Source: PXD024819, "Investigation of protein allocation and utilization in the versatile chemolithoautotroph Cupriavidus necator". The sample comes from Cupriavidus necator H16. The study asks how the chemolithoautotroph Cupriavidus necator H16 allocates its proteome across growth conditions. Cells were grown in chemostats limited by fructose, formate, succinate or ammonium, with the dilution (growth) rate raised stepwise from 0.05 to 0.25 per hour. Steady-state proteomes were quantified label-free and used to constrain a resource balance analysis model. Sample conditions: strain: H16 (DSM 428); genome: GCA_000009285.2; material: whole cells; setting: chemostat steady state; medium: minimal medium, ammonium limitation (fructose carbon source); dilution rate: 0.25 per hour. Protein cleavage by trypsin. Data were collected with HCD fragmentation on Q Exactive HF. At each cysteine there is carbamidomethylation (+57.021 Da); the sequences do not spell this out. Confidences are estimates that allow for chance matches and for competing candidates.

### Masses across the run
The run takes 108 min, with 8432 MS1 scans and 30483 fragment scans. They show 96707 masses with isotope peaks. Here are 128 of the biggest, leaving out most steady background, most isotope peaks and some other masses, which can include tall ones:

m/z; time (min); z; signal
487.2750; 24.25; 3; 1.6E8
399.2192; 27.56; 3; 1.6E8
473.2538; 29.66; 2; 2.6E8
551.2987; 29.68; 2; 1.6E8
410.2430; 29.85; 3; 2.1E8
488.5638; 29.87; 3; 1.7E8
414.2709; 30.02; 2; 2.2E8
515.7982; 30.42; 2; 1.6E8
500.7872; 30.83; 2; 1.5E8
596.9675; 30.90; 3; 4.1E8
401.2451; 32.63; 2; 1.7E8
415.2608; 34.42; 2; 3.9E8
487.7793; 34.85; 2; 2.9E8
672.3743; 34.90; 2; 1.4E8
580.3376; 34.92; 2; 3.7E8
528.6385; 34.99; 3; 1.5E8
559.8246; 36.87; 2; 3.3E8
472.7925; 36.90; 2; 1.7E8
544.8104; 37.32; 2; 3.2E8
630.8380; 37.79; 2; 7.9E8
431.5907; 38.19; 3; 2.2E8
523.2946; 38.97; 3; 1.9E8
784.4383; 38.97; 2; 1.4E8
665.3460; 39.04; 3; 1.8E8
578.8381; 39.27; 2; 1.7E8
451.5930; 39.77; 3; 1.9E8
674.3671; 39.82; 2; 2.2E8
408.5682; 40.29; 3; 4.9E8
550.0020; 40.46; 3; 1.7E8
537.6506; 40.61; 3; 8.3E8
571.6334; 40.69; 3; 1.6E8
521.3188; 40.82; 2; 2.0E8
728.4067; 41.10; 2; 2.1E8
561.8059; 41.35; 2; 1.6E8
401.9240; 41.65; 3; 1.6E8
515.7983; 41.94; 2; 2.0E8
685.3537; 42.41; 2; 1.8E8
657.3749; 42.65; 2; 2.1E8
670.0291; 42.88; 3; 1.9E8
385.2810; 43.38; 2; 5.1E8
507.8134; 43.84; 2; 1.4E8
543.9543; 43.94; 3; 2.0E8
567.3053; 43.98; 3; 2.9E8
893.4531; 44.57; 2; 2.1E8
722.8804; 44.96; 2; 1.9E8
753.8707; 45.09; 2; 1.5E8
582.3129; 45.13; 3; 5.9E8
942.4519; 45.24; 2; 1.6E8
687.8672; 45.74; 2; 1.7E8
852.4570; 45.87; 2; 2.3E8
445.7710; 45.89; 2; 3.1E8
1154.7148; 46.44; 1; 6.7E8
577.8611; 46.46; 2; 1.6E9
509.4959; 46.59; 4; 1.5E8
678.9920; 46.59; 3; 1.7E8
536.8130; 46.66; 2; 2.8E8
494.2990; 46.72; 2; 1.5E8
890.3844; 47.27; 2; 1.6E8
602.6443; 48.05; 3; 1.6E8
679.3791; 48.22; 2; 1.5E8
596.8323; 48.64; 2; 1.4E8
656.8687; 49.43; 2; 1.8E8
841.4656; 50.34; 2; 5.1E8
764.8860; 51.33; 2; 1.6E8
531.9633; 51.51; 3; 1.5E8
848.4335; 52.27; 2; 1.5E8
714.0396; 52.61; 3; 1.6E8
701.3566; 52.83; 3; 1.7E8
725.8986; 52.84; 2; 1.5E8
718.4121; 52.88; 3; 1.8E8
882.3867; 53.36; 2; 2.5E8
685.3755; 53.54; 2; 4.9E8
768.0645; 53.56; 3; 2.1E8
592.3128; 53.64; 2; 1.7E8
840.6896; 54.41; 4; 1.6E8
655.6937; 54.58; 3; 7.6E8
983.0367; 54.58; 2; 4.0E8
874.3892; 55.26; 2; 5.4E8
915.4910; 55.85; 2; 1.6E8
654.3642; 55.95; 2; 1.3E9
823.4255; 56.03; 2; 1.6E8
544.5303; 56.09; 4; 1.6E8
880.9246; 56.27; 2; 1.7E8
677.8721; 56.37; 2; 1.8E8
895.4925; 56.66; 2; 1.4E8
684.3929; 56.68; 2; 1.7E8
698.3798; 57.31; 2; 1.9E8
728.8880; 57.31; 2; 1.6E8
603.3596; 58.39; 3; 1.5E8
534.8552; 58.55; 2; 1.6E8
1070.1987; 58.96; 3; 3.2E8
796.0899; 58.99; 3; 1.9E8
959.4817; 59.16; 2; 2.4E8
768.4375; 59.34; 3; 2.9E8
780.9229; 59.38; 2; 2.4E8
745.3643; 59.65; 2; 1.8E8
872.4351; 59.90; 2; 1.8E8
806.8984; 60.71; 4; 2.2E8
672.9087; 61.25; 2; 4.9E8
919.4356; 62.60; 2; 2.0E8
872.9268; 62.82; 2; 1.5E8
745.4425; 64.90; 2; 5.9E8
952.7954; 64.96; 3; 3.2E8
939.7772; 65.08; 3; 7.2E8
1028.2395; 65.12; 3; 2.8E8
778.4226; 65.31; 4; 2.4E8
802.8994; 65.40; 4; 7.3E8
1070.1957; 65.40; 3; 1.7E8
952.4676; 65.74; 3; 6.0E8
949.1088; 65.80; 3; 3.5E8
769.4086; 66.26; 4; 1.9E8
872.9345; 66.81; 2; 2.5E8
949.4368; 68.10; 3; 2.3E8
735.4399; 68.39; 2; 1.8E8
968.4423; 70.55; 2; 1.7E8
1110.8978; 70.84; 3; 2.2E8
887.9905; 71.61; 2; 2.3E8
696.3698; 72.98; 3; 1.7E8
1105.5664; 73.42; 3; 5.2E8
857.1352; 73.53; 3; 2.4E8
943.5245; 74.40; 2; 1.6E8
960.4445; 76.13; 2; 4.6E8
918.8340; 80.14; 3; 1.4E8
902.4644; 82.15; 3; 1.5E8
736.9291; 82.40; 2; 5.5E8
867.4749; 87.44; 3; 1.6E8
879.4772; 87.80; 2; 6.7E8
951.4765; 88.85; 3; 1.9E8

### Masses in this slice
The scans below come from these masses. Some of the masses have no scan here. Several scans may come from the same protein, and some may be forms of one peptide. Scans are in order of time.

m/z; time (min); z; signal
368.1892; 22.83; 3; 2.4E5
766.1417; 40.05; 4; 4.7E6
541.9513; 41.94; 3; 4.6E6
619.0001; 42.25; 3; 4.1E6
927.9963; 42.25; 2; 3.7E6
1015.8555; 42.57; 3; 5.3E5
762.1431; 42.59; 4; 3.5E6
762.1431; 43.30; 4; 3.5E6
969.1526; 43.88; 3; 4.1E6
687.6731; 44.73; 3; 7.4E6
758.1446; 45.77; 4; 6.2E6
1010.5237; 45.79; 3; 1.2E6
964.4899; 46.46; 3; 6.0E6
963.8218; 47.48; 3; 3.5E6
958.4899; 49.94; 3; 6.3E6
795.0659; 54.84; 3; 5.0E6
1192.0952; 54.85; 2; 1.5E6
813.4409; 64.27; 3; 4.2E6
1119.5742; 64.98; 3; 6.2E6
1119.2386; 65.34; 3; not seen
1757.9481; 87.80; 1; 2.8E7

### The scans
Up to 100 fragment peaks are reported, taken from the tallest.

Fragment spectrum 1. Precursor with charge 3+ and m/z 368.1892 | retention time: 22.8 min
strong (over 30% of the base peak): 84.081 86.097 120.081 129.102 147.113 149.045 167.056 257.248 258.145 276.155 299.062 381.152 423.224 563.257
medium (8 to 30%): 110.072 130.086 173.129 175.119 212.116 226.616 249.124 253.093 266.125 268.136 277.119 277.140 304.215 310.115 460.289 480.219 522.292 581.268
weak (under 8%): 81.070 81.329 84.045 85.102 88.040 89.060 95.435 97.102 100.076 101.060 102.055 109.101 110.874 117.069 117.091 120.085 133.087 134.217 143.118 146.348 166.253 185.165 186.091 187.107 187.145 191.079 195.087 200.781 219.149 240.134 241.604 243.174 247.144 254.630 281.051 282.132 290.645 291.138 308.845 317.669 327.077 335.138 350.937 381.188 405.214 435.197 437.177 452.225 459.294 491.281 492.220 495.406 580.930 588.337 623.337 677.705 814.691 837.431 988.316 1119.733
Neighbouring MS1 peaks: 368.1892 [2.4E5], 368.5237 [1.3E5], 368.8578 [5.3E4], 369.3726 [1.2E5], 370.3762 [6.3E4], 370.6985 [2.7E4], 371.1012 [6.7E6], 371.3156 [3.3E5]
Shortlist:
1. AGHDVTVFEK (firm)
Marked peaks: 84.045 [imm(E-H2O)], 84.081 [imm(K-NH3)], 88.040 [imm(D)], 102.055 [imm(E)], 110.072 [imm(H)], 120.081 [imm(F)], 129.102 [y1-H2O], 130.086 [y1-NH3], 147.113 [y1], 191.079 [b4²⁺], 195.087 [internal-GH], 212.116 [y3²⁺], 219.149 [internal-VF-CO], 247.144 [internal-VF], 249.124 [internal-FE-CO], 253.093 [internal-HD], 258.145 [y2-H2O], 266.125 [b3], 276.155 [y2], 277.119 [internal-FE], 282.132 [b6-H2O²⁺], 291.138 [b6²⁺], 310.115 [internal-GHD], 381.152 [b4], 405.214 [y3-H2O], 423.224 [y3], 452.225 [a5], 480.219 [b5], 522.292 [y4], 563.257 [b6-H2O], 581.268 [b6], 623.337 [y5], 837.431 [y7]

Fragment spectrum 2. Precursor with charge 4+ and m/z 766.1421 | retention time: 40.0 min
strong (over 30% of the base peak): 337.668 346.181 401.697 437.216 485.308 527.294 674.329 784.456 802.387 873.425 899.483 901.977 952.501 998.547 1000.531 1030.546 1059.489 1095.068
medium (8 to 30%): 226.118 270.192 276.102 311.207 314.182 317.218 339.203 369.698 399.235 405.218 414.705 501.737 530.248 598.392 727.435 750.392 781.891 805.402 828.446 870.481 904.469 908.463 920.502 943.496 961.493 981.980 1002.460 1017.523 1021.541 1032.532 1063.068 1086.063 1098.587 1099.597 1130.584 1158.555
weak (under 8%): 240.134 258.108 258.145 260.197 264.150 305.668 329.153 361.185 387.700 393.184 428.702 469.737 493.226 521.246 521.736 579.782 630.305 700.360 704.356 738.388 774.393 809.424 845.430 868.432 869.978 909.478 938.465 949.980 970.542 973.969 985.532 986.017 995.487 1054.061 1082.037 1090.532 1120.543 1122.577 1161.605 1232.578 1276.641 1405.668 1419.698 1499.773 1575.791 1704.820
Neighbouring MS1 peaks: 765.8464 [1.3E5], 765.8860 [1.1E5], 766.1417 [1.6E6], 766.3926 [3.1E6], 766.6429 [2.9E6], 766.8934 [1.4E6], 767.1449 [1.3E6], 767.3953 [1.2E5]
Shortlist:
1. RIEQM(ox)QAEGVTFRPGVM(ox)VTDGELPAGIK (firm)
Marked peaks: 226.118 [internal-PAG], 240.134 [internal-GVT-H2O], 258.108 [internal-EQ], 258.145 [internal-GVT], 260.197 [y2], 264.150 [b4²⁺], 270.192 [b2], 276.102 [internal-QM(ox)], 317.218 [y3], 329.153 [b5-NH3²⁺], 337.668 [b5²⁺], 339.203 [internal-LPAG], 346.181 [internal-VM(ox)V], 393.184 [b6-NH3²⁺], 399.235 [b3], 401.697 [b6²⁺], 428.702 [b7-NH3²⁺], 437.216 [b7²⁺], 485.308 [y5], 493.226 [b8-NH3²⁺], 501.737 [b8²⁺], 521.246 [b9-H2O²⁺], 521.736 [b9-NH3²⁺], 527.294 [b4], 530.248 [b9²⁺], 579.782 [b10²⁺], 598.392 [y6], 630.305 [b11²⁺], 674.329 [b5], 727.435 [y7], 738.388 [b6-CH4SO], 750.392 [y15²⁺], 774.393 [a6], 781.891 [b13²⁺], 784.456 [y8], 802.387 [b6], 809.424 [b7-CH4SO], 828.446 [y16²⁺], 845.430 [a7], 869.978 [y17-CH4SO²⁺], 870.481 [y17-CH4SO²⁺ M+1], 873.425 [b7], 899.483 [y9], 901.977 [y17²⁺], 908.463 [b16²⁺], 920.502 [y18-CH4SO²⁺], 938.465 [b8-CH4SO], 943.496 [y18-H2O²⁺], 952.501 [y18²⁺], 981.980 [b17²⁺], 995.487 [b9-CH4SO], 998.547 [y20-CH4SO²⁺], 1000.531 [y10], 1002.460 [b8], 1021.541 [y20-H2O²⁺], 1030.546 [y20²⁺], 1059.489 [b9], 1063.068 [y21-CH4SO²⁺], 1082.037 [b19²⁺], 1086.063 [y21-H2O²⁺], 1095.068 [y21²⁺], 1098.587 [y22-CH4SO²⁺], 1099.597 [y11], 1130.584 [y22²⁺], 1158.555 [b10], 1232.578 [b22²⁺], 1499.773 [y15]

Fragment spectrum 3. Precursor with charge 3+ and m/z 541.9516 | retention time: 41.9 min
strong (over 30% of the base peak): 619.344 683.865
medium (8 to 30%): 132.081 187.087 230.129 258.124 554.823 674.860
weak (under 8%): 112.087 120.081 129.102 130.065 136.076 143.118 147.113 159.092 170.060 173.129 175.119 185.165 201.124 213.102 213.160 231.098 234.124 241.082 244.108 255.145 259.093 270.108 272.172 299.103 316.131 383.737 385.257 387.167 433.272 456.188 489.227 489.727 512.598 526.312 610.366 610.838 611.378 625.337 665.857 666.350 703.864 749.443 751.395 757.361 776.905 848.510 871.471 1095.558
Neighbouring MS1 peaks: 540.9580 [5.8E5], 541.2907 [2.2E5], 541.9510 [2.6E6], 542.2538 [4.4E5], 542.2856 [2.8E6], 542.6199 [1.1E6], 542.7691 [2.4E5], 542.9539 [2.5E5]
Shortlist:
1. AWEEGWVRPQLPR (firm)
Marked peaks: 112.087 [imm(R-NH3)], 159.092 [imm(W)], 175.119 [y1], 230.129 [a2], 231.098 [internal-EE-CO], 241.082 [internal-EE-H2O], 244.108 [internal-GW], 255.145 [y2-NH3], 258.124 [b2], 259.093 [internal-EE], 272.172 [y2], 316.131 [internal-WE], 383.737 [y6²⁺], 385.257 [y3], 387.167 [b3], 433.272 [y7²⁺], 526.312 [y8²⁺], 554.823 [y9²⁺], 610.366 [y5], 619.344 [y10²⁺], 674.860 [y11-H2O²⁺], 683.865 [y11²⁺], 749.443 [y6-NH3], 776.905 [y12²⁺], 848.510 [y7-NH3]

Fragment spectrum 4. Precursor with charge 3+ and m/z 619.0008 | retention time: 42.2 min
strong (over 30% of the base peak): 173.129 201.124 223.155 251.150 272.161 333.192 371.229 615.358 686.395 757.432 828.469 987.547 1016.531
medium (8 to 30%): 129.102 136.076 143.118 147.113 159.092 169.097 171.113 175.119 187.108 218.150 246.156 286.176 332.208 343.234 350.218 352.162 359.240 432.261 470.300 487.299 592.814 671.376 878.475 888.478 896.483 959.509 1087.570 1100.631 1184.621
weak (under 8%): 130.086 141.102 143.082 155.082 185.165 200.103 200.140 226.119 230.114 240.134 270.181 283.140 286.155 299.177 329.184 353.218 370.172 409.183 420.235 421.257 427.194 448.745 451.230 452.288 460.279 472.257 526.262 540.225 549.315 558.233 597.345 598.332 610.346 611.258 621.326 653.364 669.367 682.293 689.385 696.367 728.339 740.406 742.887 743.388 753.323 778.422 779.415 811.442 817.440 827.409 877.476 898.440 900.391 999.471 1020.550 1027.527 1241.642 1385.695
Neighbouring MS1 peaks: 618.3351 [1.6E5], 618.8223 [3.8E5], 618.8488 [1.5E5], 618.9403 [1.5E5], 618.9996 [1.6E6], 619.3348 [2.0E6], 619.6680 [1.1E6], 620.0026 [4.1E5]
Shortlist:
1. TVAVVGSGPAGMAAAQQLAR (firm)
Marked peaks: 141.102 [internal-PA-CO], 143.082 [internal-AA], 143.118 [internal-VA-CO], 155.082 [internal-GP], 169.097 [internal-PA], 171.113 [internal-VA], 173.129 [a2], 175.119 [y1], 200.103 [internal-AQ], 201.124 [b2], 226.119 [internal-GPA], 246.156 [y2], 270.181 [internal-VAV], 272.161 [b3], 283.140 [internal-GPAG], 343.234 [a4], 353.218 [b4-H2O], 359.240 [y3], 371.229 [b4], 452.288 [b5-H2O], 470.300 [b5], 487.299 [y4], 592.814 [y12²⁺], 598.332 [y5-NH3], 615.358 [y5], 621.326 [y13²⁺], 653.364 [b8-H2O], 669.367 [y6-NH3], 671.376 [b8], 686.395 [y6], 740.406 [y7-NH3], 742.887 [y16²⁺], 743.388 [y16²⁺ M+1], 757.432 [y7], 811.442 [y8-NH3], 828.469 [y8], 877.476 [y19²⁺], 878.475 [b11-H2O], 896.483 [b11], 959.509 [y9], 1016.531 [y10], 1027.527 [b12], 1087.570 [y11], 1184.621 [y12], 1241.642 [y13], 1385.695 [y15]

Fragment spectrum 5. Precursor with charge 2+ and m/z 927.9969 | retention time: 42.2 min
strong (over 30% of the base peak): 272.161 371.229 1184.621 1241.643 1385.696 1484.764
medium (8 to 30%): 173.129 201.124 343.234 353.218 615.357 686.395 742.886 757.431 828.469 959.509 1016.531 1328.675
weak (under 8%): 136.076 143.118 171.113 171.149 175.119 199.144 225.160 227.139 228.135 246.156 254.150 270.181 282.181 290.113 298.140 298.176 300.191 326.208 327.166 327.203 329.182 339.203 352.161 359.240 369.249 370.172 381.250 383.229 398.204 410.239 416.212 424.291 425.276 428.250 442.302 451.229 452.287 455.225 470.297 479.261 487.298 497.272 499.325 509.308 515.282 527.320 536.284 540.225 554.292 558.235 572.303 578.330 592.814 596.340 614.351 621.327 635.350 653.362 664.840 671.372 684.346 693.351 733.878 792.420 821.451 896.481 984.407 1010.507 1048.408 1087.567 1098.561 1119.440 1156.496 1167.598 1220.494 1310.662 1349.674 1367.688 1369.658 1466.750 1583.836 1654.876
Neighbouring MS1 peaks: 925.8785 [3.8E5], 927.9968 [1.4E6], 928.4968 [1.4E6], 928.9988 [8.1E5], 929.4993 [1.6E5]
The same neutral mass as scan 4, at another charge and at about the same time. Shared peaks include that scan's y10, y11, y12, y12²⁺, y13, y13²⁺, y15 and y16²⁺.
Shortlist:
1. TVAVVGSGPAGMAAAQQLAR (firm)
Marked peaks: 143.118 [internal-VA-CO], 171.113 [internal-VA], 171.149 [internal-VV-CO], 173.129 [a2], 175.119 [y1], 199.144 [internal-VV], 201.124 [b2], 246.156 [y2], 254.150 [b3-H2O], 270.181 [internal-VAV], 272.161 [b3], 327.203 [internal-AVVG], 343.234 [a4], 353.218 [b4-H2O], 359.240 [y3], 369.249 [internal-VAVV], 371.229 [b4], 442.302 [a5], 452.287 [b5-H2O], 470.297 [b5], 487.298 [y4], 499.325 [a6], 509.308 [b6-H2O], 527.320 [b6], 592.814 [y12²⁺], 596.340 [b7-H2O], 614.351 [b7], 615.357 [y5], 621.327 [y13²⁺], 653.362 [b8-H2O], 664.840 [y14²⁺], 671.372 [b8], 684.346 [y15-H2O²⁺], 686.395 [y6], 693.351 [y15²⁺], 733.878 [y16-H2O²⁺], 742.886 [y16²⁺], 757.431 [y7], 792.420 [y17²⁺], 821.451 [b10-H2O], 828.469 [y8], 896.481 [b11], 959.509 [y9], 1016.531 [y10], 1087.567 [y11], 1098.561 [b13], 1167.598 [y12-NH3], 1184.621 [y12], 1241.643 [y13], 1310.662 [y14-H2O], 1328.675 [y14], 1367.688 [y15-H2O], 1385.696 [y15], 1466.750 [y16-H2O], 1484.764 [y16], 1583.836 [y17], 1654.876 [y18]

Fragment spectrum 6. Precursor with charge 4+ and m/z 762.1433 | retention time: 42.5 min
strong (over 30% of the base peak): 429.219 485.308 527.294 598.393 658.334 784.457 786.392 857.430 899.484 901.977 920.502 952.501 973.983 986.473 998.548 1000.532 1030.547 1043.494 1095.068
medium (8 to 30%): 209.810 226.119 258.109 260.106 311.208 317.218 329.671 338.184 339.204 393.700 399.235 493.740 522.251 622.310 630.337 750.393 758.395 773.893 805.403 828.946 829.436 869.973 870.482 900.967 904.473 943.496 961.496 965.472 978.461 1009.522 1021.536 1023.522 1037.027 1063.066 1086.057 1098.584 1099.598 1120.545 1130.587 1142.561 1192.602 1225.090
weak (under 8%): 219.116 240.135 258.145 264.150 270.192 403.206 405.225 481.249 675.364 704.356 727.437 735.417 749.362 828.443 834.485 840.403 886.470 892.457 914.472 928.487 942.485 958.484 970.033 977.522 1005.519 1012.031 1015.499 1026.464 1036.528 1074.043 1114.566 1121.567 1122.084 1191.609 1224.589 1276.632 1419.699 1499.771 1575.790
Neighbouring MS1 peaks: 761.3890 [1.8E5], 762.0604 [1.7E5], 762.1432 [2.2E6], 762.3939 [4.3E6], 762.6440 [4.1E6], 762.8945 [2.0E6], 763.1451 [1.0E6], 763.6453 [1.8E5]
Relative to scan 2, the neutral mass is about 16.00 Da lighter. The peaks in common include scan 2's y15, y15²⁺, y16²⁺, y17²⁺, y18²⁺, y20²⁺, y21²⁺ and y22²⁺. Moved by the same mass, divided by the ion's charge: that scan's b5 to 658.334, b5²⁺ to 329.671, b6 to 786.392, b6²⁺ to 393.700, b7 to 857.430.
Shortlist:
1. RIEQMQAEGVTFRPGVM(ox)VTDGELPAGIK (firm)
Marked peaks: 226.119 [internal-PAG], 240.135 [internal-GVT-H2O], 258.109 [internal-EQ], 258.145 [internal-GVT], 260.106 [internal-QM], 264.150 [b4²⁺], 270.192 [b2], 317.218 [y3], 329.671 [b5²⁺], 339.204 [internal-LPAG], 393.700 [b6²⁺], 399.235 [b3], 405.225 [internal-TFR], 429.219 [b7²⁺], 485.308 [y5], 493.740 [b8²⁺], 522.251 [b9²⁺], 527.294 [b4], 598.393 [y6], 622.310 [b11²⁺], 630.337 [a5], 658.334 [b5], 727.437 [y7], 750.393 [y15²⁺], 758.395 [a6], 773.893 [b13²⁺], 784.457 [y8], 786.392 [b6], 828.443 [y16²⁺], 828.946 [y16²⁺ M+1], 829.436 [a7], 840.403 [b7-NH3], 857.430 [b7], 869.973 [y17-CH4SO²⁺], 870.482 [y17-CH4SO²⁺ M+1], 899.484 [y9], 901.977 [y17²⁺], 920.502 [y18-CH4SO²⁺], 943.496 [y18-H2O²⁺], 952.501 [y18²⁺], 958.484 [a8], 965.472 [b17-NH3²⁺], 973.983 [b17²⁺], 986.473 [b8], 998.548 [y20-CH4SO²⁺], 1000.532 [y10], 1015.499 [a9], 1021.536 [y20-H2O²⁺], 1023.522 [b18²⁺], 1026.464 [b9-NH3], 1030.547 [y20²⁺], 1043.494 [b9], 1063.066 [y21-CH4SO²⁺], 1074.043 [b19²⁺], 1086.057 [y21-H2O²⁺], 1095.068 [y21²⁺], 1098.584 [y22-CH4SO²⁺], 1099.598 [y11], 1114.566 [a10], 1130.587 [y22²⁺], 1142.561 [b10], 1224.589 [b22²⁺], 1225.090 [b22²⁺ M+1], 1499.771 [y15]

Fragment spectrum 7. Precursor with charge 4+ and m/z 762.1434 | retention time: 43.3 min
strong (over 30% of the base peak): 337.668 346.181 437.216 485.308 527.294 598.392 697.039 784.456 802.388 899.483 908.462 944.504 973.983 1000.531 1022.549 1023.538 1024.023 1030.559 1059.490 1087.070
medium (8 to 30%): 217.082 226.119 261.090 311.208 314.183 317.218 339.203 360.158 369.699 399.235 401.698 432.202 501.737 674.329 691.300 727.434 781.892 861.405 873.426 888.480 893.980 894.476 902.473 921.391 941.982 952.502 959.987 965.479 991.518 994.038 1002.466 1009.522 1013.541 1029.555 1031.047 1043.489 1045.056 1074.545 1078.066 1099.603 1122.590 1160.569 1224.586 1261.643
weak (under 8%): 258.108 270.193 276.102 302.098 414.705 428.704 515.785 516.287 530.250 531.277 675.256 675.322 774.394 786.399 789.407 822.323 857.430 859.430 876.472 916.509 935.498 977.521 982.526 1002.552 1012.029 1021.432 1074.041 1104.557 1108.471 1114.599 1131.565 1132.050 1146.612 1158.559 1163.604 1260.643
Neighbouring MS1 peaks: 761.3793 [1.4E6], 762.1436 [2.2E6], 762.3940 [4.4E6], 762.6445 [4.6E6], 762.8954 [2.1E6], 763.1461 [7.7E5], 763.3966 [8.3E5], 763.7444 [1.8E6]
The same precursor as scan 6. A modification may sit on another residue here, which would move the fragments between the two sites. Recurring here: scan 6's y3, y5, y6, y7, y8, y9, y10 and y11.
Shortlist:
1. RIEQM(ox)QAEGVTFRPGVMVTDGELPAGIK (firm)
Marked peaks: 217.082 [internal-TD], 226.119 [internal-PAG], 258.108 [internal-EQ], 270.193 [b2], 276.102 [internal-QM(ox)], 302.098 [internal-DGE], 317.218 [y3], 337.668 [b5²⁺], 339.203 [internal-LPAG], 399.235 [b3], 401.698 [b6²⁺], 428.704 [b7-NH3²⁺], 437.216 [b7²⁺], 485.308 [y5], 501.737 [b8²⁺], 527.294 [b4], 530.250 [b9²⁺], 598.392 [y6], 674.329 [b5], 727.434 [y7], 774.394 [a6], 781.892 [b13²⁺], 784.456 [y8], 802.388 [b6], 873.426 [b7], 893.980 [y17²⁺], 894.476 [y17²⁺ M+1], 899.483 [y9], 908.462 [b16²⁺], 935.498 [y18-H2O²⁺], 944.504 [y18²⁺], 973.983 [b17²⁺], 982.526 [y10-H2O], 994.038 [y19²⁺], 1000.531 [y10], 1002.466 [b8], 1013.541 [y20-H2O²⁺], 1022.549 [y20²⁺], 1059.490 [b9], 1074.041 [b19²⁺], 1074.545 [b19²⁺ M+1], 1078.066 [y21-H2O²⁺], 1087.070 [y21²⁺], 1099.603 [y11], 1122.590 [y22²⁺], 1158.559 [b10], 1224.586 [b22²⁺]
Further peaks fit a co-eluting peptide: DHM(ox)QFFVEESCGICVPCR [z=3] - 432.202 [y3], 675.256 [b5], 691.300 [y5], 822.323 [b6], 861.405 [y7], 921.391 [b7], 1021.432 [y8], 1108.471 [y9]

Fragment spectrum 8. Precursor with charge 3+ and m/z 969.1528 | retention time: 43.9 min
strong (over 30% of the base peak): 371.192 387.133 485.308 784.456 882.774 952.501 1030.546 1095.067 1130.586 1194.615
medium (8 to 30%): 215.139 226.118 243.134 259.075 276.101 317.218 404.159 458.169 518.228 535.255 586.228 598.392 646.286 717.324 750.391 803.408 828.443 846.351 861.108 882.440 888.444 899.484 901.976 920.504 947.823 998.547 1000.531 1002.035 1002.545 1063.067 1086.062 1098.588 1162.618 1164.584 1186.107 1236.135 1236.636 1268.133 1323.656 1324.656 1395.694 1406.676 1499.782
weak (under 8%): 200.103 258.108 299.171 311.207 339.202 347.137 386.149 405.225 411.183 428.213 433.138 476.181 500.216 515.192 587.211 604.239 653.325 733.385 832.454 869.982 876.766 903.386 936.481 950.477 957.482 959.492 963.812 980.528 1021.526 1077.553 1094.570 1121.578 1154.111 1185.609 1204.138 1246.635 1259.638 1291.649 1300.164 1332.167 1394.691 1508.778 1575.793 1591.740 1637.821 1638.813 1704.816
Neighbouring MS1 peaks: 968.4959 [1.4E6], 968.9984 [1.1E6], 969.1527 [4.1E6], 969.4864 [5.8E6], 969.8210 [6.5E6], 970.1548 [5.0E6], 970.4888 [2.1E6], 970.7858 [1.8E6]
Compared with scan 6, this peptide measures about 140.11 Da lighter. Shared peaks include scan 6's y15, y15²⁺, y16²⁺, y17²⁺, y18²⁺, y20²⁺, y21²⁺ and y22²⁺. Moved by the same mass: that scan's b5 to 518.228 (b4 here), b6 to 646.286 (b5 here), b7 to 717.324 (b6 here), b9 to 903.386 (b8 here).
Shortlist:
1. IEQM(ox)QAEGVTFRPGVM(ox)VTDGELPAGIK (firm)
Marked peaks: 215.139 [a2], 226.118 [internal-PAG], 243.134 [b2], 258.108 [internal-EQ], 276.101 [internal-QM(ox)], 317.218 [y3], 339.202 [internal-LPAG], 347.137 [internal-M(ox)QA], 371.192 [b3], 404.159 [internal-QM(ox)Q], 405.225 [internal-TFR], 476.181 [internal-M(ox)QAE], 485.308 [y5], 500.216 [b4-H2O], 518.228 [b4], 598.392 [y6], 646.286 [b5], 653.325 [b6-CH4SO], 717.324 [b6], 750.391 [y15²⁺], 784.456 [y8], 828.443 [y16²⁺], 869.982 [y17-CH4SO²⁺], 888.444 [y25³⁺], 899.484 [y9], 901.976 [y17²⁺], 903.386 [b8], 920.504 [y18-CH4SO²⁺], 947.823 [precursor-CH4SO³⁺], 952.501 [y18²⁺], 998.547 [y20-CH4SO²⁺], 1000.531 [y10], 1002.035 [y19²⁺], 1002.545 [y19²⁺ M+1], 1030.546 [y20²⁺], 1063.067 [y21-CH4SO²⁺], 1086.062 [y21-H2O²⁺], 1095.067 [y21²⁺], 1098.588 [y22-CH4SO²⁺], 1121.578 [y22-H2O²⁺], 1130.586 [y22²⁺], 1162.618 [y23-CH4SO²⁺], 1185.609 [y23-H2O²⁺], 1186.107 [y23-NH3²⁺], 1194.615 [y23²⁺], 1236.135 [y24-CH4SO²⁺], 1236.636 [y24-CH4SO²⁺ M+1], 1246.635 [y12], 1268.133 [y24²⁺], 1300.164 [y25-CH4SO²⁺], 1332.167 [y25²⁺], 1406.676 [b12], 1499.782 [y15]
Further peaks fit a co-eluting peptide: QAVEIAETNFQAAATAATK [z=2] - 200.103 [b2], 299.171 [b3], 428.213 [b4], 832.454 [y9], 1323.656 [y13], 1394.691 [y14]

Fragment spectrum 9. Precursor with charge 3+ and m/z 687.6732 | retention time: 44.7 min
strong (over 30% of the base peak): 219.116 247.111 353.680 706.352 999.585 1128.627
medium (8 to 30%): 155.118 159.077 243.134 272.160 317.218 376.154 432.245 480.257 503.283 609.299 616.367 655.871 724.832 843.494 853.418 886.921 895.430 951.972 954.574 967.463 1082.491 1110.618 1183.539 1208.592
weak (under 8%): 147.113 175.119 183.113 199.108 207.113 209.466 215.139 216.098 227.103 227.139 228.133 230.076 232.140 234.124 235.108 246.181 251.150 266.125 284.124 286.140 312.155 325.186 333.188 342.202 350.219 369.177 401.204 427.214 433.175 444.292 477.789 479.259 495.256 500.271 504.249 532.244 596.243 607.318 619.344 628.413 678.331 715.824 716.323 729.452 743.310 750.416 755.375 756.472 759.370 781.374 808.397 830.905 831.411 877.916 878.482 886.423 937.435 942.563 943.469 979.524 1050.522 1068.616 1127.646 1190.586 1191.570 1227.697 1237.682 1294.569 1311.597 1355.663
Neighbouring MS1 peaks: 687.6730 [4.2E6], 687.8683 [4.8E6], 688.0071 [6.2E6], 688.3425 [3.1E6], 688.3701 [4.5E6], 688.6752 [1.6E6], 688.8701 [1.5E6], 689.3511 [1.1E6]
Shortlist:
1. SAIEVLHQTN(deam)NFPEFTGR (good)
Marked peaks: 159.077 [b2], 175.119 [y1], 199.108 [internal-PE-CO], 215.139 [internal-IE-CO], 227.103 [internal-PE], 230.076 [internal-N(deam)N], 232.140 [y2], 243.134 [internal-IE], 251.150 [internal-LH], 266.125 [internal-HQ], 272.160 [b3], 333.188 [y3], 342.202 [internal-IEV], 350.219 [internal-VLH], 353.680 [y6²⁺], 401.204 [b4], 427.214 [y7²⁺], 479.259 [internal-EVLH], 480.257 [y4], 500.271 [b5], 532.244 [internal-PEFTG], 609.299 [y5], 678.331 [b12²⁺], 706.352 [y6], 715.824 [y12-H2O²⁺], 716.323 [y12-NH3²⁺], 724.832 [y12²⁺], 750.416 [b7], 781.374 [y13²⁺], 830.905 [y14²⁺], 831.411 [y14²⁺ M+1], 853.418 [y7], 886.423 [y15-H2O²⁺], 886.921 [y15-NH3²⁺], 895.430 [y15²⁺], 951.972 [y16²⁺], 967.463 [y8], 979.524 [b9], 1082.491 [y9], 1183.539 [y10], 1190.586 [b11-H2O], 1191.570 [b11-NH3], 1208.592 [b11], 1294.569 [y11-NH3], 1311.597 [y11], 1355.663 [b12]

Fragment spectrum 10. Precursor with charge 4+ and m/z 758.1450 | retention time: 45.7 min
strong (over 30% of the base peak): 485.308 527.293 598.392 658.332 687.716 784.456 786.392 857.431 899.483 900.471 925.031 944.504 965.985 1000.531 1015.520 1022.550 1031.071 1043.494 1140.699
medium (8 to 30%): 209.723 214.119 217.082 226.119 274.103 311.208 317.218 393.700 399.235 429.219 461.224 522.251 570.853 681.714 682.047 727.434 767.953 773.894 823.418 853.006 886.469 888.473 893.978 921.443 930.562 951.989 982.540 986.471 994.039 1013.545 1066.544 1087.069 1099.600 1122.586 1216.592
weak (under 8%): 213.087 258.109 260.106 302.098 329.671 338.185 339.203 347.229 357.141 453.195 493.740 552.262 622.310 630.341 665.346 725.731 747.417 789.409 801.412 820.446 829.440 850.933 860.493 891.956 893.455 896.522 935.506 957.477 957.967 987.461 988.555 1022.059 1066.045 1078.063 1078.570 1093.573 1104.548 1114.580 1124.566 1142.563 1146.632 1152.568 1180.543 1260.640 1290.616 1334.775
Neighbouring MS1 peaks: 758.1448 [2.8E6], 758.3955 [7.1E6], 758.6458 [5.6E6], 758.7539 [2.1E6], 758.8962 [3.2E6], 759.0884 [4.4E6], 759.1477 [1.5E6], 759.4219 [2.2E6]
Compared with scan 6, this peptide measures about 15.99 Da lighter. Recurring here: scan 6's y3, y5, y6, y7, y8, y9, y10 and y11. Shifted by that mass, divided by the ion's charge: scan 6's b17²⁺ to 965.985, b18²⁺ to 1015.520, b19²⁺ to 1066.045, b22²⁺ to 1216.592, y16²⁺ to 820.446.
Shortlist:
1. RIEQMQAEGVTFRPGVMVTDGELPAGIK (firm)
Marked peaks: 217.082 [internal-TD], 226.119 [internal-PAG], 258.109 [internal-EQ], 260.106 [internal-QM], 274.103 [internal-TDG], 302.098 [internal-DGE], 317.218 [y3], 329.671 [b5²⁺], 339.203 [internal-LPAG], 393.700 [b6²⁺], 399.235 [b3], 429.219 [b7²⁺], 485.308 [y5], 493.740 [b8²⁺], 522.251 [b9²⁺], 527.293 [b4], 598.392 [y6], 622.310 [b11²⁺], 630.341 [a5], 658.332 [b5], 727.434 [y7], 773.894 [b13²⁺], 784.456 [y8], 786.392 [b6], 820.446 [y16²⁺], 829.440 [a7], 850.933 [b15²⁺], 857.431 [b7], 891.956 [b16-NH3²⁺], 893.978 [y17²⁺], 899.483 [y9], 900.471 [b16²⁺], 935.506 [y18-H2O²⁺], 944.504 [y18²⁺], 957.477 [b17-NH3²⁺], 965.985 [b17²⁺], 986.471 [b8], 994.039 [y19²⁺], 1000.531 [y10], 1013.545 [y20-H2O²⁺], 1015.520 [b18²⁺], 1022.550 [y20²⁺], 1043.494 [b9], 1066.045 [b19²⁺], 1066.544 [b19²⁺ M+1], 1078.063 [y21-H2O²⁺], 1078.570 [y21-H2O²⁺ M+1], 1087.069 [y21²⁺], 1099.600 [y11], 1122.586 [y22²⁺], 1142.563 [b10], 1216.592 [b22²⁺]

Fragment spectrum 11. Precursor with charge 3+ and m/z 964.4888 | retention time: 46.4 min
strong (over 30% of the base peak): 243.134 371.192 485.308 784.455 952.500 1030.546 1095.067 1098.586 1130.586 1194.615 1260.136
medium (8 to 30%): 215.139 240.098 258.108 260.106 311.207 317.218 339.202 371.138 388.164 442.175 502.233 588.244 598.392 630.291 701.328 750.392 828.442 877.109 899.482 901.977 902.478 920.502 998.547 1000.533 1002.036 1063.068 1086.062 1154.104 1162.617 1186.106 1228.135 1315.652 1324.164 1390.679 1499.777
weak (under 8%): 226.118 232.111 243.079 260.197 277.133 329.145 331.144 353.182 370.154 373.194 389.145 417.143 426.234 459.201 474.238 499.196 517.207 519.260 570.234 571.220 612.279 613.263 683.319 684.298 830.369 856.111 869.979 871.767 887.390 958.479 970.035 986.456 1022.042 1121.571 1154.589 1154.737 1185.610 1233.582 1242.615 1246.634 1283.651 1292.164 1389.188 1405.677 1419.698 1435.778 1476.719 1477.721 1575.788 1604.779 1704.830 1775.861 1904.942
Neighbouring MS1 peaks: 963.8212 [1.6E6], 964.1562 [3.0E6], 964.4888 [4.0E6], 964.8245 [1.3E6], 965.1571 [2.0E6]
Shortlist:
1. IEQMQAEGVTFRPGVM(ox)VTDGELPAGIK via the M+2 peak (firm)
Marked peaks: 215.139 [a2], 226.118 [internal-PAG], 232.111 [internal-QM-CO], 240.098 [internal-EQ-H2O], 243.134 [b2], 258.108 [internal-EQ], 260.106 [internal-QM], 260.197 [y2], 317.218 [y3], 329.145 [internal-QAE], 331.144 [internal-MQA], 339.202 [internal-LPAG], 353.182 [b3-H2O], 371.192 [b3], 388.164 [internal-QMQ], 459.201 [internal-QMQA], 474.238 [a4], 485.308 [y5], 502.233 [b4], 517.207 [internal-EQMQ], 598.392 [y6], 612.279 [b5-H2O], 613.263 [b5-NH3], 630.291 [b5], 683.319 [b6-H2O], 684.298 [b6-NH3], 701.328 [b6], 750.392 [y15²⁺], 784.455 [y8], 828.442 [y16²⁺], 830.369 [b7], 869.979 [y17-CH4SO²⁺], 887.390 [b8], 899.482 [y9], 901.977 [y17²⁺], 902.478 [y17²⁺ M+1], 920.502 [y18-CH4SO²⁺], 952.500 [y18²⁺], 970.035 [y19-CH4SO²⁺], 986.456 [b9], 998.547 [y20-CH4SO²⁺], 1000.533 [y10], 1002.036 [y19²⁺], 1022.042 [y20-NH3²⁺], 1030.546 [y20²⁺], 1063.068 [y21-CH4SO²⁺], 1086.062 [y21-H2O²⁺], 1095.067 [y21²⁺], 1098.586 [y22-CH4SO²⁺], 1121.571 [y22-H2O²⁺], 1130.586 [y22²⁺], 1162.617 [y23-CH4SO²⁺], 1185.610 [y23-H2O²⁺], 1186.106 [y23-NH3²⁺], 1194.615 [y23²⁺], 1228.135 [y24-CH4SO²⁺], 1246.634 [y12], 1260.136 [y24²⁺], 1292.164 [y25-CH4SO²⁺], 1324.164 [y25²⁺], 1390.679 [b12], 1435.778 [y15-CH4SO], 1499.777 [y15]

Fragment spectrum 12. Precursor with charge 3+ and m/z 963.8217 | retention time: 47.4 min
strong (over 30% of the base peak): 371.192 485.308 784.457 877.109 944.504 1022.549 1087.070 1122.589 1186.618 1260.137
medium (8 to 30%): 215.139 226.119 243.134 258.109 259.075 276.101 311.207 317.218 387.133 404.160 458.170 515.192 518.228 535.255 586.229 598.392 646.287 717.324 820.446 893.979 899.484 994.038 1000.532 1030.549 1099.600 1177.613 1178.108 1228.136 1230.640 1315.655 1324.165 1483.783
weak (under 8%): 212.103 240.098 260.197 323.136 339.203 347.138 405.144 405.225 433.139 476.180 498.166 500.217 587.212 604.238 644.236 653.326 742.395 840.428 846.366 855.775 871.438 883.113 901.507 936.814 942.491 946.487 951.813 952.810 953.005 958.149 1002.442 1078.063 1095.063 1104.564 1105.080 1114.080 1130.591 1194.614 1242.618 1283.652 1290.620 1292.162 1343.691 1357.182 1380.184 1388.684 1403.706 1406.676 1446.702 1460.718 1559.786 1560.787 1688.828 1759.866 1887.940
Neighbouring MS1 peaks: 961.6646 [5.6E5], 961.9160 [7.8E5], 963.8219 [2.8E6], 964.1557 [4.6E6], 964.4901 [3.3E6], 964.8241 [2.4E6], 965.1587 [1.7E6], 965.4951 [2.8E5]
Compared with scan 8, this peptide measures about 15.99 Da lighter. The peaks in common include that scan's b6, b12, y3, y5, y6, y8, y9 and y10. Shifted by that mass, divided by the ion's charge: scan 8's y12 to 1230.640, y15 to 1483.783, y15²⁺ to 742.395, y16²⁺ to 820.446, y17²⁺ to 893.979.
Shortlist:
1. IEQM(ox)QAEGVTFRPGVMVTDGELPAGIK (firm)
Marked peaks: 215.139 [a2], 226.119 [internal-PAG], 240.098 [internal-EQ-H2O], 243.134 [b2], 258.109 [internal-EQ], 260.197 [y2], 276.101 [internal-QM(ox)], 317.218 [y3], 339.203 [internal-LPAG], 347.138 [internal-M(ox)QA], 371.192 [b3], 387.133 [internal-EQM(ox)-H2O], 404.160 [internal-QM(ox)Q], 405.144 [internal-EQM(ox)], 405.225 [internal-TFR], 476.180 [internal-M(ox)QAE], 485.308 [y5], 500.217 [b4-H2O], 518.228 [b4], 598.392 [y6], 646.287 [b5], 653.326 [b6-CH4SO], 717.324 [b6], 742.395 [y15²⁺], 784.457 [y8], 820.446 [y16²⁺], 840.428 [y24³⁺], 846.366 [b7], 883.113 [y25³⁺], 893.979 [y17²⁺], 899.484 [y9], 942.491 [precursor-CH4SO³⁺], 944.504 [y18²⁺], 958.149 [precursor-NH3³⁺], 994.038 [y19²⁺], 1000.532 [y10], 1022.549 [y20²⁺], 1078.063 [y21-H2O²⁺], 1087.070 [y21²⁺], 1099.600 [y11], 1114.080 [y22-NH3²⁺], 1122.589 [y22²⁺], 1177.613 [y23-H2O²⁺], 1178.108 [y23-NH3²⁺], 1186.618 [y23²⁺], 1228.136 [y24-CH4SO²⁺], 1230.640 [y12], 1260.137 [y24²⁺], 1292.162 [y25-CH4SO²⁺], 1324.165 [y25²⁺], 1380.184 [y26-NH3²⁺], 1388.684 [y26²⁺], 1406.676 [b12], 1483.783 [y15]

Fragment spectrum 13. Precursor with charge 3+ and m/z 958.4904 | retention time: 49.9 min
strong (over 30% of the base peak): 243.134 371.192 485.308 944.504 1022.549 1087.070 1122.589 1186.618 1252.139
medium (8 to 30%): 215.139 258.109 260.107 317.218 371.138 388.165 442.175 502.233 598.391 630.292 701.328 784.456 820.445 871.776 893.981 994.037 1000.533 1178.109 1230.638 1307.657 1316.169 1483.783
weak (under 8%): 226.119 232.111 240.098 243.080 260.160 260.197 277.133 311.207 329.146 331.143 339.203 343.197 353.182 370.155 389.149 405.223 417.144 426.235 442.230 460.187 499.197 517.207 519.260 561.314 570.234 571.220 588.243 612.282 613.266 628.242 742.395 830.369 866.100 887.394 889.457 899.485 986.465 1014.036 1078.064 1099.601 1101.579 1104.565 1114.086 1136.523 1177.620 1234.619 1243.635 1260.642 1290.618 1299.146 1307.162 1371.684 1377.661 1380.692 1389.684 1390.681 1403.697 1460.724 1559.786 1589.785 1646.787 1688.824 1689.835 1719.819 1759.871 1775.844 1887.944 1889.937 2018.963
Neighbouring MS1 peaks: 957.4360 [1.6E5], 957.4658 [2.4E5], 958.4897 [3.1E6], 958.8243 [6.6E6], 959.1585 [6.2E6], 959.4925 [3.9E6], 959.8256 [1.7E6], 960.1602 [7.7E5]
Relative to scan 12, this peptide measures about 15.99 Da lighter. Shared peaks include scan 12's y16²⁺, y17²⁺, y18²⁺, y19²⁺, y20²⁺, y21²⁺, y22²⁺ and y23²⁺. Shifted by that mass: that scan's b4 to 502.233, b5 to 630.292, b6 to 701.328, b7 to 830.369, b12 to 1390.681.
Shortlist:
1. IEQMQAEGVTFRPGVMVTDGELPAGIK (firm)
Marked peaks: 215.139 [a2], 226.119 [internal-PAG], 232.111 [internal-QM-CO], 240.098 [internal-EQ-H2O], 243.134 [b2], 258.109 [internal-EQ], 260.107 [internal-QM], 260.197 [y2], 317.218 [y3], 329.146 [internal-QAE], 331.143 [internal-MQA], 339.203 [internal-LPAG], 343.197 [a3], 353.182 [b3-H2O], 371.138 [internal-EQM-H2O], 371.192 [b3], 388.165 [internal-QMQ], 389.149 [internal-EQM], 405.223 [internal-TFR], 460.187 [internal-MQAE], 485.308 [y5], 502.233 [b4], 517.207 [internal-EQMQ], 598.391 [y6], 612.282 [b5-H2O], 613.266 [b5-NH3], 630.292 [b5], 701.328 [b6], 742.395 [y15²⁺], 784.456 [y8], 820.445 [y16²⁺], 830.369 [b7], 887.394 [b8], 893.981 [y17²⁺], 899.485 [y9], 944.504 [y18²⁺], 986.465 [b9], 994.037 [y19²⁺], 1000.533 [y10], 1014.036 [y20-NH3²⁺], 1022.549 [y20²⁺], 1078.064 [y21-H2O²⁺], 1087.070 [y21²⁺], 1099.601 [y11], 1114.086 [y22-NH3²⁺], 1122.589 [y22²⁺], 1177.620 [y23-H2O²⁺], 1178.109 [y23-NH3²⁺], 1186.618 [y23²⁺], 1230.638 [y12], 1243.635 [y24-NH3²⁺], 1252.139 [y24²⁺], 1307.162 [y25-H2O²⁺], 1316.169 [y25²⁺], 1371.684 [y26-H2O²⁺], 1380.692 [y26²⁺], 1390.681 [b12], 1483.783 [y15]

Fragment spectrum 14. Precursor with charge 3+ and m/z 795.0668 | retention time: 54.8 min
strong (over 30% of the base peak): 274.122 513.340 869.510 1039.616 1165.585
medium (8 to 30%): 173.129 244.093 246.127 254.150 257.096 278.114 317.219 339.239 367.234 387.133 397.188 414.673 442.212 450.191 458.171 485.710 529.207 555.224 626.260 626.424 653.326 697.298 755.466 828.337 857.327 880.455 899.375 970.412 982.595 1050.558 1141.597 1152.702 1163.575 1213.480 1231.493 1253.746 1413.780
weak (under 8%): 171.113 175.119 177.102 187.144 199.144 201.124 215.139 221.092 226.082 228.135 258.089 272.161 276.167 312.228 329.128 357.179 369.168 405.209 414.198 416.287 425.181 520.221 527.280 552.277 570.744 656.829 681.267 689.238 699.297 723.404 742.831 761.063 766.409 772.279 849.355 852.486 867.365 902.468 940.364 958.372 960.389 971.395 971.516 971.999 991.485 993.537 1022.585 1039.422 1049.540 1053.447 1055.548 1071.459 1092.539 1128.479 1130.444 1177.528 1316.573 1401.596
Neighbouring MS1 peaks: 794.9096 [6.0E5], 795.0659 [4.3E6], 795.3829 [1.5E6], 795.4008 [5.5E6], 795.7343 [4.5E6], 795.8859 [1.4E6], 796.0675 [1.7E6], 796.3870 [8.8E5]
Shortlist:
1. ICPAPCEAACTLGINELPVGIK (firm)
Marked peaks: 171.113 [internal-LG], 187.144 [internal-TL-CO], 215.139 [internal-TL], 226.082 [internal-NE-H2O], 228.135 [internal-IN], 244.093 [internal-NE], 246.127 [a2], 254.150 [internal-PVG], 258.089 [internal-CP], 272.161 [internal-TLG], 274.122 [b2], 317.219 [y3], 329.128 [internal-CPA], 357.179 [internal-INE], 367.234 [internal-LPVG], 387.133 [internal-PCE], 414.198 [internal-GINE], 416.287 [y4], 442.212 [b4], 458.171 [internal-APCE], 513.340 [y5], 529.207 [internal-PCEAA], 555.224 [internal-PAPCE], 626.260 [internal-PAPCEA], 626.424 [y6], 689.238 [internal-PCEAAC], 699.297 [b6], 755.466 [y7], 828.337 [b7], 852.486 [y8-NH3], 869.510 [y8], 899.375 [b8], 970.412 [b9], 982.595 [y9], 1022.585 [y10-NH3], 1039.616 [y10], 1055.548 [y20²⁺], 1130.444 [b10], 1152.702 [y11], 1213.480 [b11-H2O], 1231.493 [b11], 1253.746 [y12], 1401.596 [b13], 1413.780 [y13]

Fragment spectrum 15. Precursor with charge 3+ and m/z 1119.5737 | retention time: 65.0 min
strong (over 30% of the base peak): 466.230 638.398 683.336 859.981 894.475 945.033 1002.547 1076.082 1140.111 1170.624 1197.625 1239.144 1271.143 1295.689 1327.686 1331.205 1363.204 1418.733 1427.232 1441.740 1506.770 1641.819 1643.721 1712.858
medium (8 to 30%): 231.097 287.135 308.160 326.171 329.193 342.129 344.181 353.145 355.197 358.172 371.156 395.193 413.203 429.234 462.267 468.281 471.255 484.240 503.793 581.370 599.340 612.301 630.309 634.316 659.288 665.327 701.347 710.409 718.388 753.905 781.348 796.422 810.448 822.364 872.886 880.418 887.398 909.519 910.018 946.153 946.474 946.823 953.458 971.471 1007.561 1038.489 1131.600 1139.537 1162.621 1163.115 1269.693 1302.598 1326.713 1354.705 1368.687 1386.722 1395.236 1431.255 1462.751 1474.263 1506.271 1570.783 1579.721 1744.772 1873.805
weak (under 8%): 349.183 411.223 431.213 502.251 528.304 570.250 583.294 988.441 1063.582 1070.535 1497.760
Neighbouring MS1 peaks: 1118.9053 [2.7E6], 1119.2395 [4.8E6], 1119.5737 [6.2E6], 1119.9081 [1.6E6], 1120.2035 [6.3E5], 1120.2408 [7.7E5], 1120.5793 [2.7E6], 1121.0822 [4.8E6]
Shortlist:
1. ETISAQALM(ox)DQFDAVVLAGGSEVPRDLPVPGR via the M+2 peak (firm)
Marked peaks: 231.097 [b2], 287.135 [internal-SAQ], 326.171 [b3-H2O], 329.193 [y3], 344.181 [b3], 358.172 [internal-SAQA], 413.203 [b4-H2O], 431.213 [b4], 484.240 [b5-H2O], 502.251 [b5], 503.793 [y9²⁺], 612.301 [b6-H2O], 630.309 [b6], 638.398 [y6], 683.336 [b7-H2O], 701.347 [b7], 718.388 [y14²⁺], 753.905 [y15²⁺], 796.422 [b8-H2O], 810.448 [y16²⁺], 859.981 [y17²⁺], 909.519 [y8], 945.033 [y19²⁺], 1002.547 [y20²⁺], 1076.082 [y21²⁺], 1131.600 [y22-NH3²⁺], 1140.111 [y22²⁺], 1197.625 [y23²⁺], 1239.144 [y24-CH4SO²⁺], 1271.143 [y24²⁺], 1295.689 [y25-CH4SO²⁺], 1327.686 [y25²⁺], 1331.205 [y26-CH4SO²⁺], 1363.204 [y26²⁺], 1395.236 [y27-CH4SO²⁺], 1418.733 [y14-NH3], 1427.232 [y27²⁺], 1462.751 [y28²⁺], 1474.263 [y29-CH4SO²⁺], 1497.760 [y29-NH3²⁺], 1506.271 [y29²⁺], 1506.770 [y29²⁺ M+1]

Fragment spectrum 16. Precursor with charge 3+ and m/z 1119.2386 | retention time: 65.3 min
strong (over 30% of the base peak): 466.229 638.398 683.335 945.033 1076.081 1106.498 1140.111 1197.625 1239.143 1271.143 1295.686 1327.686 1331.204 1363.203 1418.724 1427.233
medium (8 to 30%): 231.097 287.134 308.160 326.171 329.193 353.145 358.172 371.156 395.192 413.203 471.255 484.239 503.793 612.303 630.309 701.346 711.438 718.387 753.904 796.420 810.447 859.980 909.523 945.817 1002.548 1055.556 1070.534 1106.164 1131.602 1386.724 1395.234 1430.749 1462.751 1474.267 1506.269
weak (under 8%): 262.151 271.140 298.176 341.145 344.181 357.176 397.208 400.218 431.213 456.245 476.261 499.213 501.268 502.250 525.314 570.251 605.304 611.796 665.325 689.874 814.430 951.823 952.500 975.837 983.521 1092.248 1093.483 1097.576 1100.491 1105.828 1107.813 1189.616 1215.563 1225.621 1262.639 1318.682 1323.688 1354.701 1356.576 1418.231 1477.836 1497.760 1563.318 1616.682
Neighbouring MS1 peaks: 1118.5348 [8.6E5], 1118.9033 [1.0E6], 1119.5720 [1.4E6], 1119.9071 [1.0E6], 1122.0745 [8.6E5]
Shortlist:
1. ETISAQALM(ox)DQFDAVVLAGGSEVPRDLPVPGR via the M+1 peak (firm)
Marked peaks: 231.097 [b2], 271.140 [internal-AQA], 287.134 [internal-SAQ], 326.171 [b3-H2O], 329.193 [y3], 344.181 [b3], 358.172 [internal-SAQA], 400.218 [internal-ISAQ], 413.203 [b4-H2O], 431.213 [b4], 484.239 [b5-H2O], 502.250 [b5], 503.793 [y9²⁺], 525.314 [y5], 612.303 [b6-H2O], 630.309 [b6], 638.398 [y6], 683.335 [b7-H2O], 689.874 [y13²⁺], 701.346 [b7], 718.387 [y14²⁺], 753.904 [y15²⁺], 796.420 [b8-H2O], 810.447 [y16²⁺], 814.430 [b8], 859.980 [y17²⁺], 909.523 [y8], 945.033 [y19²⁺], 1002.548 [y20²⁺], 1076.081 [y21²⁺], 1097.576 [precursor-CH4SO³⁺], 1131.602 [y22-NH3²⁺], 1140.111 [y22²⁺], 1197.625 [y23²⁺], 1239.143 [y24-CH4SO²⁺], 1262.639 [y24-NH3²⁺], 1271.143 [y24²⁺], 1295.686 [y25-CH4SO²⁺], 1318.682 [y25-H2O²⁺], 1327.686 [y25²⁺], 1331.204 [y26-CH4SO²⁺], 1354.701 [y26-NH3²⁺], 1363.203 [y26²⁺], 1395.234 [y27-CH4SO²⁺], 1418.231 [y27-H2O²⁺], 1418.724 [y27-H2O²⁺ M+1], 1427.233 [y27²⁺], 1430.749 [y28-CH4SO²⁺], 1462.751 [y28²⁺], 1474.267 [y29-CH4SO²⁺], 1497.760 [y29-NH3²⁺], 1506.269 [y29²⁺]

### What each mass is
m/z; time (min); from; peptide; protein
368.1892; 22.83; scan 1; AGHDVTVFEK; gltD
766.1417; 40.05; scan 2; RIEQM(ox)QAEGVTFRPGVM(ox)VTDGELPAGIK; gltD
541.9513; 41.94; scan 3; AWEEGWVRPQLPR; gltD
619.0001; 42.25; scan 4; TVAVVGSGPAGMAAAQQLAR; gltD
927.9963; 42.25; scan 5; TVAVVGSGPAGMAAAQQLAR; gltD
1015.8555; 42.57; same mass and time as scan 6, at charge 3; RIEQMQAEGVTFRPGVM(ox)VTDGELPAGIK; gltD
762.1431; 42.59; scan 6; RIEQMQAEGVTFRPGVM(ox)VTDGELPAGIK; gltD
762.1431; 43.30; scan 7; RIEQM(ox)QAEGVTFRPGVMVTDGELPAGIK; gltD
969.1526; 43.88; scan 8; IEQM(ox)QAEGVTFRPGVM(ox)VTDGELPAGIK; gltD
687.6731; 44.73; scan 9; SAIEVLHQTN(deam)NFPEFTGR; gltD
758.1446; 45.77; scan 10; RIEQMQAEGVTFRPGVMVTDGELPAGIK; gltD
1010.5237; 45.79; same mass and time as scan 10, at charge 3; RIEQMQAEGVTFRPGVMVTDGELPAGIK; gltD
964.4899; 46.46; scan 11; IEQMQAEGVTFRPGVM(ox)VTDGELPAGIK via the M+2 peak; gltD
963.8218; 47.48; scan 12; IEQM(ox)QAEGVTFRPGVMVTDGELPAGIK; gltD
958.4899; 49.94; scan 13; IEQMQAEGVTFRPGVMVTDGELPAGIK; gltD
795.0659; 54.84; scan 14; ICPAPCEAACTLGINELPVGIK; gltD
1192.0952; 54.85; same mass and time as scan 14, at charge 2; ICPAPCEAACTLGINELPVGIK; gltD
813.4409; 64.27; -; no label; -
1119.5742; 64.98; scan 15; ETISAQALM(ox)DQFDAVVLAGGSEVPRDLPVPGR via the M+2 peak; gltD
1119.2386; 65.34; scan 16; ETISAQALM(ox)DQFDAVVLAGGSEVPRDLPVPGR via the M+1 peak; gltD
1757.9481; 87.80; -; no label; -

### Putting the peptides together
- Scans 1, 2, 3, 4, 5, 6, 7, 8, 9, 10, 11, 12, 13, 14, 15 and 16: 8 peptides of Glutamate synthase [NADPH] small chain (gltD, Q0K673). These scans cover residues 78-117, 127-139, 145-174, 199-226 and 231-262 of its 487 residues.